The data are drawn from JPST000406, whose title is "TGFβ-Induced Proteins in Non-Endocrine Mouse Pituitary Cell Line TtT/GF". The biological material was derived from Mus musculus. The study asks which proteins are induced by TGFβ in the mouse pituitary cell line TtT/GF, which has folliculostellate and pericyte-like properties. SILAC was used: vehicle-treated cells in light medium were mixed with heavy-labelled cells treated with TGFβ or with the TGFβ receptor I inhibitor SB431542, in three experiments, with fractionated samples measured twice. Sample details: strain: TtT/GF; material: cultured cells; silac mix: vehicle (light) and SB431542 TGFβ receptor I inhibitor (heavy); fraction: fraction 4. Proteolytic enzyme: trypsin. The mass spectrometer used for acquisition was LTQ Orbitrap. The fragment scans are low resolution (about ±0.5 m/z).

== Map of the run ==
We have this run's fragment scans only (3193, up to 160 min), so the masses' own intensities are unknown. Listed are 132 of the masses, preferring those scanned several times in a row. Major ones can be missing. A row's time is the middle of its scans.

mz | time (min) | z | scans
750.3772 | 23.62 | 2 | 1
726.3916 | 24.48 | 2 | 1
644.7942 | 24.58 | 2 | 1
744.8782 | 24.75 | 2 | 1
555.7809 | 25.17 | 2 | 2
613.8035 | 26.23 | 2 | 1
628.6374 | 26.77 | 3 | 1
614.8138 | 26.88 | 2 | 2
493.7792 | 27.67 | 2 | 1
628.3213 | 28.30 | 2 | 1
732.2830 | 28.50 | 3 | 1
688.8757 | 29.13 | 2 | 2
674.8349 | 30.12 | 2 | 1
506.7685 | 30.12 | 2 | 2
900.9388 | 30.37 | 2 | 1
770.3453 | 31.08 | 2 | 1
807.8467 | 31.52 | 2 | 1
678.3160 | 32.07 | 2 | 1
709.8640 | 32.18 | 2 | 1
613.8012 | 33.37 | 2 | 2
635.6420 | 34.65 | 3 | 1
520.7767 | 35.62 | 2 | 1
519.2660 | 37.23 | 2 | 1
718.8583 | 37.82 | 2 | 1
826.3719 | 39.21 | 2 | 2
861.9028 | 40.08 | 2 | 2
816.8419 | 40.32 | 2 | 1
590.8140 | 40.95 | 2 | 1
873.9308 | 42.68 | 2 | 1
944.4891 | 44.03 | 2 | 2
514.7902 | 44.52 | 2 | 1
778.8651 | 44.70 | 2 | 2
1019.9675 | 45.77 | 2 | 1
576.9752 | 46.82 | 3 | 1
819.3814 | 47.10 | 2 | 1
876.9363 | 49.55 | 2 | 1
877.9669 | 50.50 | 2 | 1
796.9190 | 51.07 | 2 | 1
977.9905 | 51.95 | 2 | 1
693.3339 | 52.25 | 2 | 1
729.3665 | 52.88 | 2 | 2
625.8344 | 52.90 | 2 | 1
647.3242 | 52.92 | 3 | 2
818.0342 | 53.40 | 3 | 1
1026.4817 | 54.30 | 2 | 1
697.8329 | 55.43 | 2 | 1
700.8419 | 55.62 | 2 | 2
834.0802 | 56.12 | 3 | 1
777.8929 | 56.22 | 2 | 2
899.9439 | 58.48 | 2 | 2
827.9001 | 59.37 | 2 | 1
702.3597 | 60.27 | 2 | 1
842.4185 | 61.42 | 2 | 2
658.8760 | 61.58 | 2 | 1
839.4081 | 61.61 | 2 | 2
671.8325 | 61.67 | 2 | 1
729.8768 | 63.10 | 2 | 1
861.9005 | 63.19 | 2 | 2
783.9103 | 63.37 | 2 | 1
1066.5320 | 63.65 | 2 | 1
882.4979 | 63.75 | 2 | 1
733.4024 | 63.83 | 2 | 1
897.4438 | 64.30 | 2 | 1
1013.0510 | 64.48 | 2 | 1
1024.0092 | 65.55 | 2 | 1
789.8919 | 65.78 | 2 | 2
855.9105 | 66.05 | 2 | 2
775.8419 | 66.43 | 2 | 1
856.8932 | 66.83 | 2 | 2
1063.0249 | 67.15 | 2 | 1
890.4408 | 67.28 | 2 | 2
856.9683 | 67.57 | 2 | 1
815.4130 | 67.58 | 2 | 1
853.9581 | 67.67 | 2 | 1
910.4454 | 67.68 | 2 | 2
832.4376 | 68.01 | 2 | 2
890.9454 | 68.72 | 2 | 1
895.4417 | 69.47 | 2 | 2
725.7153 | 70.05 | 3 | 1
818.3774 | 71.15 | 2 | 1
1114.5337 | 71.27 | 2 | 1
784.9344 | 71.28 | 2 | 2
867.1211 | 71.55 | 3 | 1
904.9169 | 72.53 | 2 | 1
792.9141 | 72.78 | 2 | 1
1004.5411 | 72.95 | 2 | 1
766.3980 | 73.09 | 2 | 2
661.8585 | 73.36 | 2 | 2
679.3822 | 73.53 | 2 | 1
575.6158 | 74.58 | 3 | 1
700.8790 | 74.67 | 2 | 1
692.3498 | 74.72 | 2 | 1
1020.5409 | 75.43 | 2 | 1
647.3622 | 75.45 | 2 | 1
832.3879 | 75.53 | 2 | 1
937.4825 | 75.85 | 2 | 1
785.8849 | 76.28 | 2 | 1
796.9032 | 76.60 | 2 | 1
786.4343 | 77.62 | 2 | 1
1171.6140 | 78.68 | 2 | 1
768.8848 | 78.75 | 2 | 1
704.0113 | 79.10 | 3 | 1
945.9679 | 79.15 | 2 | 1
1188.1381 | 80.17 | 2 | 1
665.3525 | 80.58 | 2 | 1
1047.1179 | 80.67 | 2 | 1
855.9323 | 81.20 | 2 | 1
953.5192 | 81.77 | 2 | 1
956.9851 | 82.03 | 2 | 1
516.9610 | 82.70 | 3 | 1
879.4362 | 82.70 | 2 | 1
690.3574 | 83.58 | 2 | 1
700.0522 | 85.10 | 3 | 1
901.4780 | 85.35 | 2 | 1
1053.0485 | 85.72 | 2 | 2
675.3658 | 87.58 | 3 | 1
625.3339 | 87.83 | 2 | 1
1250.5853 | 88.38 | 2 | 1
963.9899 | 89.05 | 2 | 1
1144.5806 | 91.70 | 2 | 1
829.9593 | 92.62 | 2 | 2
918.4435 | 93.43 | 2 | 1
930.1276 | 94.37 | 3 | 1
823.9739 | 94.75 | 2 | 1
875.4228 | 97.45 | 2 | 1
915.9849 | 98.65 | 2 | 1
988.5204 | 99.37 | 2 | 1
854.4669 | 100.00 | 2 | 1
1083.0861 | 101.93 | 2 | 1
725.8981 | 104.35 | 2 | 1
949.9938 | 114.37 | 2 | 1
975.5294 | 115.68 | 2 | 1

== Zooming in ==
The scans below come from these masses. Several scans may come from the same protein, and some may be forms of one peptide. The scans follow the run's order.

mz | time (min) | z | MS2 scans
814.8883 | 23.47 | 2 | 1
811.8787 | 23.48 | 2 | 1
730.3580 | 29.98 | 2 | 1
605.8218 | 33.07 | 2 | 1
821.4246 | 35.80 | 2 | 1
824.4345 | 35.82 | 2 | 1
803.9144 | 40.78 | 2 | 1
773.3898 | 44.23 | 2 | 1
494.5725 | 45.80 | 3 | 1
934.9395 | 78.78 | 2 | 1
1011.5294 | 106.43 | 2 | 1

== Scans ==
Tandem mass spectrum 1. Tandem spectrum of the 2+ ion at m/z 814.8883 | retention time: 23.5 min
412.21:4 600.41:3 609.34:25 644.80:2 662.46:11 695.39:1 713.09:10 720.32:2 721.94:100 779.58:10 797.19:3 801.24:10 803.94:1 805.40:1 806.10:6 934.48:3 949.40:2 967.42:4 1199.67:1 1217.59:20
What each peak is:
m/z 662.46: y7
m/z 934.48: y10
m/z 1217.59: y13
m/z 609.34: y13(2+)
m/z 721.94: y16(2+)
m/z 412.21: b5
m/z 695.39: b8
m/z 967.42: b11
m/z 1199.67: y13-H2O
m/z 600.41: y13-H2O(2+)
m/z 713.09: y16-H2O(2+)
m/z 949.40: b11-H2O
m/z 806.10: precursor-H2O(2+)
Interpretation: GEPGAPGENGTPGQAGAR(+6)
Confidence: 90%

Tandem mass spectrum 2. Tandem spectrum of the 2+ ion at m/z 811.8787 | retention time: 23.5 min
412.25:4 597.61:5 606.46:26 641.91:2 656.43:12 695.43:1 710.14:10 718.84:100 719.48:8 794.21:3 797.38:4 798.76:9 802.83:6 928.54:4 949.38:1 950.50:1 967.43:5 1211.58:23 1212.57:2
Against scan 1, the neutral mass is about 6.02 Da lighter. The peaks in common include that scan's b5, b8 and b11. Moved by the same mass, divided by the ion's charge: scan 1's y7 to 656.43, y10 to 928.54, y13 to 1211.58, y13(2+) to 606.46, y16(2+) to 718.84.
What each peak is:
m/z 656.43: y7
m/z 928.54: y10
m/z 1211.58: y13
m/z 606.46: y13(2+)
m/z 641.91: y14(2+)
m/z 718.84: y16(2+)
m/z 412.25: b5
m/z 695.43: b8
m/z 967.43: b11
m/z 797.38: y9-NH3
m/z 710.14: y16-H2O(2+)
m/z 949.38: b11-H2O
m/z 802.83: precursor-H2O(2+)
m/z 1212.57: y13+i
Interpretation: GEPGAPGENGTPGQAGAR
Confidence: 90%

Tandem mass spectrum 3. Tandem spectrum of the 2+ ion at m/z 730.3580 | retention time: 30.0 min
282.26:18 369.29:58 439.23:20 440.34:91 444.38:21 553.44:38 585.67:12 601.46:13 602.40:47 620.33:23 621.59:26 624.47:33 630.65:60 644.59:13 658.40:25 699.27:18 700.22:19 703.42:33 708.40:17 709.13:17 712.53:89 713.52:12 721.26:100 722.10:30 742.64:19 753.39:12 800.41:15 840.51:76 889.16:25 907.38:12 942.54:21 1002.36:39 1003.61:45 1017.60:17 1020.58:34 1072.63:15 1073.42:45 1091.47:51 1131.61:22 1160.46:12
What each peak is:
m/z 282.26: y2
m/z 369.29: y3
m/z 440.34: y4
m/z 553.44: y5
m/z 624.47: y6
m/z 753.39: y7
m/z 840.51: y8
m/z 1003.61: y9
m/z 1131.61: y10
m/z 630.65: y11(2+)
m/z 620.33: b5
m/z 907.38: b8
m/z 1020.58: b9
m/z 1091.47: b10
m/z 621.59: y11-H2O(2+)
m/z 439.23: b4-H2O
m/z 602.40: b5-H2O
m/z 721.26: precursor-H2O(2+)
Interpretation: EAQQYSEALASTR(+6)
Confidence: 99%

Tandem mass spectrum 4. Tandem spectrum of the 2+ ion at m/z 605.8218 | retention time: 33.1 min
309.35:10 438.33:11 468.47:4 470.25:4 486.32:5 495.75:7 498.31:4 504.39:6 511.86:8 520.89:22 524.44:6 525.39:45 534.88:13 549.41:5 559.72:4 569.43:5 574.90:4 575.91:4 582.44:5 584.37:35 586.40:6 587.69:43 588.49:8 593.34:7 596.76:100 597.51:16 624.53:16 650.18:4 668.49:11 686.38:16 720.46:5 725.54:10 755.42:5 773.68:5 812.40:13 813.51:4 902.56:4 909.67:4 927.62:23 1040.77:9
What each peak is:
m/z 309.35: y2
m/z 438.33: y3
m/z 525.39: y4
m/z 624.53: y5
m/z 725.54: y6
m/z 812.40: y7
m/z 927.62: y8
m/z 1040.77: y9
m/z 520.89: y9(2+)
m/z 486.32: b5
m/z 587.69: b6
m/z 686.38: b7
m/z 773.68: b8
m/z 902.56: b9
m/z 909.67: y8-H2O
m/z 468.47: b5-H2O
m/z 569.43: b6-H2O
m/z 668.49: b7-H2O
m/z 755.42: b8-H2O
m/z 596.76: precursor-H2O(2+)
m/z 588.49: b6+i
m/z 813.51: y7+i
Interpretation: GIIDSTVSEQR(+6)
Confidence: 99%

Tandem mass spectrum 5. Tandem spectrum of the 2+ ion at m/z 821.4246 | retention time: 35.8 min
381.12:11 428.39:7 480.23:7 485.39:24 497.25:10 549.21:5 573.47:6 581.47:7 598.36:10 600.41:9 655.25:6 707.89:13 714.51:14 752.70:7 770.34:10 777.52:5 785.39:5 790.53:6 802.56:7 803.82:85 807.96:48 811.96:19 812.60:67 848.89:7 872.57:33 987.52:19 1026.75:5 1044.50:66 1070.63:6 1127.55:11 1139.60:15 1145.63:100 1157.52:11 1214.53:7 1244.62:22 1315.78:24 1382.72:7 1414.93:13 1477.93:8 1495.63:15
What each peak is:
m/z 428.39: y4
m/z 485.39: y5
m/z 600.41: y6
m/z 714.51: y7
m/z 872.57: y9
m/z 987.52: y10
m/z 1044.50: y11
m/z 1145.63: y12
m/z 573.47: y12(2+)
m/z 1244.62: y13
m/z 1315.78: y14
m/z 1414.93: y15
m/z 707.89: y15(2+)
m/z 497.25: b5
m/z 598.36: b6
m/z 655.25: b7
m/z 770.34: b8
m/z 1157.52: b12
m/z 1214.53: b13
m/z 1382.72: b15
m/z 1495.63: b16
m/z 1127.55: y12-H2O
m/z 381.12: b4-NH3
m/z 480.23: b5-NH3
m/z 581.47: b6-NH3
m/z 1139.60: b12-H2O
m/z 1477.93: b16-H2O
m/z 812.60: precursor-H2O(2+)
Interpretation: QVVAVTGDGTNDGPALK
Confidence: 99%

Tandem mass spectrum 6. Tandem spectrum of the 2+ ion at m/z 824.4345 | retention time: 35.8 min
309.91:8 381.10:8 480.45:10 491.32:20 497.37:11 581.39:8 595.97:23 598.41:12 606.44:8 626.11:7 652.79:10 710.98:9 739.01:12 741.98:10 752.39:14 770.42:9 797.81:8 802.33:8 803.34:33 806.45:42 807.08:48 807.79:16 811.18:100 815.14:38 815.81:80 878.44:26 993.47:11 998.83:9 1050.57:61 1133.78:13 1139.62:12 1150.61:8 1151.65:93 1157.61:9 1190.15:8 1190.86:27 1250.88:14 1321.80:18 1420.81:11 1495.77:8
Against scan 5, this peptide measures about 6.02 Da heavier. Shared peaks include that scan's b5, b6, b8, b12 and b16. Moved by the same mass: scan 5's y5 to 491.32, y6 to 606.44, y9 to 878.44, y10 to 993.47, y11 to 1050.57.
What each peak is:
m/z 491.32: y5
m/z 606.44: y6
m/z 878.44: y9
m/z 993.47: y10
m/z 1050.57: y11
m/z 1151.65: y12
m/z 1250.88: y13
m/z 626.11: y13(2+)
m/z 1321.80: y14
m/z 1420.81: y15
m/z 710.98: y15(2+)
m/z 497.37: b5
m/z 598.41: b6
m/z 770.42: b8
m/z 1157.61: b12
m/z 1495.77: b16
m/z 381.10: b4-NH3
m/z 480.45: b5-NH3
m/z 581.39: b6-NH3
m/z 752.39: b8-H2O
m/z 1139.62: b12-H2O
m/z 815.81: precursor-H2O(2+)
Interpretation: QVVAVTGDGTNDGPALK(+6)
Confidence: 99%

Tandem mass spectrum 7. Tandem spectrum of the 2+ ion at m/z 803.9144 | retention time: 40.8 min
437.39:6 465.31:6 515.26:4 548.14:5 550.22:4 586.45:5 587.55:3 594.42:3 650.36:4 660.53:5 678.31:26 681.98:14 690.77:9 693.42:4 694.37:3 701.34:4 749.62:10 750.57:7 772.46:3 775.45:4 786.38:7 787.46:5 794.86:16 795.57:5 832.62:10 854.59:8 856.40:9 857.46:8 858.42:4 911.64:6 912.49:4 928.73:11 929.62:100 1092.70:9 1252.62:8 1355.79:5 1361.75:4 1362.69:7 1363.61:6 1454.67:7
What each peak is:
m/z 832.62: y8
m/z 929.62: y9
m/z 465.31: y9(2+)
m/z 1092.70: y10
m/z 1252.62: y11
m/z 690.77: y12(2+)
m/z 515.26: b4
m/z 678.31: b5
m/z 775.45: b6
m/z 1355.79: b12
m/z 1454.67: b13
m/z 911.64: y9-H2O
m/z 1362.69: y12-H2O
m/z 681.98: y12-H2O(2+)
m/z 660.53: b5-H2O
m/z 854.59: b7-H2O
m/z 650.36: a5
m/z 794.86: precursor-H2O(2+)
m/z 1363.61: y12-H2O+i
Interpretation: LLQC(cam)YPPPEDAAVK(+6)
Confidence: 99%

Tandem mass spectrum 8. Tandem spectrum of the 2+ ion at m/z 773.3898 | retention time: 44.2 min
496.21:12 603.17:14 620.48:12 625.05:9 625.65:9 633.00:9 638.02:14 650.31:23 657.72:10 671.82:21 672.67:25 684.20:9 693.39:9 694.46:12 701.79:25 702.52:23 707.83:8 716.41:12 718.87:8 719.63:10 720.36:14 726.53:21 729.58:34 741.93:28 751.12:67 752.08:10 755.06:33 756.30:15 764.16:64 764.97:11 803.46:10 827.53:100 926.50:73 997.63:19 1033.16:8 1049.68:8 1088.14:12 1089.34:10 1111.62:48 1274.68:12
What each peak is:
m/z 496.21: y4
m/z 726.53: y6
m/z 827.53: y7
m/z 926.50: y8
m/z 997.63: y9
m/z 1111.62: y10
m/z 1274.68: y11
m/z 638.02: y11(2+)
m/z 694.46: y12(2+)
m/z 620.48: b6
m/z 719.63: b7
m/z 603.17: b6-NH3
m/z 702.52: b7-NH3
m/z 803.46: b8-NH3
m/z 764.16: precursor-H2O(2+)
Interpretation: ASLYNAVTTEDVEK(+6)
Confidence: 99%

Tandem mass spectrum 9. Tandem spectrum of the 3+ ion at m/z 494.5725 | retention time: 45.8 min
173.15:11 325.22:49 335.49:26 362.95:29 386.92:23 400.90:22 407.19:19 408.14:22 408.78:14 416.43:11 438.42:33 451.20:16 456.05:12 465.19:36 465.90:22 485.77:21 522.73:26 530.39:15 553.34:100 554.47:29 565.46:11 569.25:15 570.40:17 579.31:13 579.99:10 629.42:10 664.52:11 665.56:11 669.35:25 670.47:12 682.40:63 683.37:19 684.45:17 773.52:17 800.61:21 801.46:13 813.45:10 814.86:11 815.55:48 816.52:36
What each peak is:
m/z 325.22: y3
m/z 438.42: y4
m/z 553.34: y5
m/z 682.40: y6
m/z 813.45: y7
m/z 669.35: b6
m/z 335.49: b6(2+)
m/z 800.61: b7
m/z 400.90: b7(2+)
m/z 522.73: b9(2+)
m/z 579.31: b10(2+)
m/z 570.40: b10-H2O(2+)
m/z 407.19: b4 or y7(2+)
m/z 465.19: b8(2+) or y8(2+)
m/z 670.47: b6+i
m/z 683.37: y6+i
m/z 801.46: b7+i
Interpretation: VVHAFDMEDLGDK(+6)
Confidence: 99%

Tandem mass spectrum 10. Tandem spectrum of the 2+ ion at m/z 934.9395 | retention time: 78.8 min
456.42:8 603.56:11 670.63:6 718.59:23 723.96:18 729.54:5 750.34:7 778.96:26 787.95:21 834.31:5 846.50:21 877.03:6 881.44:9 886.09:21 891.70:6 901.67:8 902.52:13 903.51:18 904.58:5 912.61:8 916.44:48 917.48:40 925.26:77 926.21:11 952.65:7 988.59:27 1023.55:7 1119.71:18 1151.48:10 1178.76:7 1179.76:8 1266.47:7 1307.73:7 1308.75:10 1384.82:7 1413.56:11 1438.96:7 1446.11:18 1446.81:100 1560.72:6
What each peak is:
m/z 456.42: y3
m/z 603.56: y4
m/z 718.59: y5
m/z 846.50: y6
m/z 988.59: y8
m/z 1119.71: y9
m/z 1446.81: y12
m/z 723.96: y12(2+)
m/z 787.95: y13(2+)
m/z 750.34: b6
m/z 881.44: b7
m/z 952.65: b8
m/z 1023.55: b9
m/z 1151.48: b10
m/z 1266.47: b11
m/z 1413.56: b12
m/z 1560.72: b13
m/z 778.96: y13-H2O(2+)
Interpretation: FFQPTEMAAQDFFQR(+6)
Confidence: 99%

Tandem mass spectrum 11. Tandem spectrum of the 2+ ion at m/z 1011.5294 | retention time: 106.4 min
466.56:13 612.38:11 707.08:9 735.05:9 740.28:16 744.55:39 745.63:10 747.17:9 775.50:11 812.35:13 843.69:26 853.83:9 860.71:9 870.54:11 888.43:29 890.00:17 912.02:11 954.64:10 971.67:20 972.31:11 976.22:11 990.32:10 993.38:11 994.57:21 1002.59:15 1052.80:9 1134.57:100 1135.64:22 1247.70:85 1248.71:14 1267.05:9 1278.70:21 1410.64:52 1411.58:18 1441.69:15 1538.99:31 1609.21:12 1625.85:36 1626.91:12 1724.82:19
What each peak is:
m/z 466.56: y4
m/z 744.55: y6
m/z 843.69: y7
m/z 971.67: y8
m/z 1134.57: y9
m/z 1247.70: y10
m/z 1410.64: y11
m/z 1538.99: y12
m/z 1625.85: y13
m/z 1724.82: y14
m/z 976.22: y16(2+)
m/z 612.38: b6
m/z 775.50: b7
m/z 888.43: b8
m/z 1278.70: b11
m/z 1441.69: b12
m/z 954.64: y8-NH3
m/z 870.54: b8-H2O
m/z 1002.59: precursor-H2O(2+)
m/z 745.63: y6+i
m/z 1135.64: y9+i
m/z 1248.71: y10+i
m/z 1411.58: y11+i
m/z 1626.91: y13+i
Interpretation: APEVSQYIYQVYDSILK(+6)
Confidence: 99%

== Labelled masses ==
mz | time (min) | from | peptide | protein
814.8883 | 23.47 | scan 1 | GEPGAPGENGTPGQAGAR(+6) | Col1a2
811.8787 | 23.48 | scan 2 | GEPGAPGENGTPGQAGAR | Col1a2
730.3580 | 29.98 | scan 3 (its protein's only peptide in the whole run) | EAQQYSEALASTR(+6) | Glipr2 (rests on one peptide)
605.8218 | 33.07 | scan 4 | GIIDSTVSEQR(+6) | Atp2b1
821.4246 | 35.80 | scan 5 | QVVAVTGDGTNDGPALK | Atp2b1 (or a close relative)
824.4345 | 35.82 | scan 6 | QVVAVTGDGTNDGPALK(+6) | Atp2b1 (or a close relative)
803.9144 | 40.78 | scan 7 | LLQC(cam)YPPPEDAAVK(+6) | Ap2a1
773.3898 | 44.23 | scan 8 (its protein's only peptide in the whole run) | ASLYNAVTTEDVEK(+6) | Psat1 (rests on one peptide)
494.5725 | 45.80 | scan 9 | VVHAFDMEDLGDK(+6) | Cisd1
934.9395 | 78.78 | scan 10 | FFQPTEMAAQDFFQR(+6) | Ap2a1
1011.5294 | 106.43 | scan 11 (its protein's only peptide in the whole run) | APEVSQYIYQVYDSILK(+6) | Ap2b1 (rests on one peptide)

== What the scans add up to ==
- Scans 4, 5 and 6: 2 peptides of Plasma membrane calcium-transporting ATPase 1 (Atp2b1, G5E829). These scans cover residues 779-806 of its 1220 residues. 1 of the peptides could also come from a close relative.
- Scans 7 and 10: 2 peptides of AP-2 complex subunit alpha-1 (Ap2a1, P17426). These scans cover residues 264-277 and 864-878 of its 977 residues.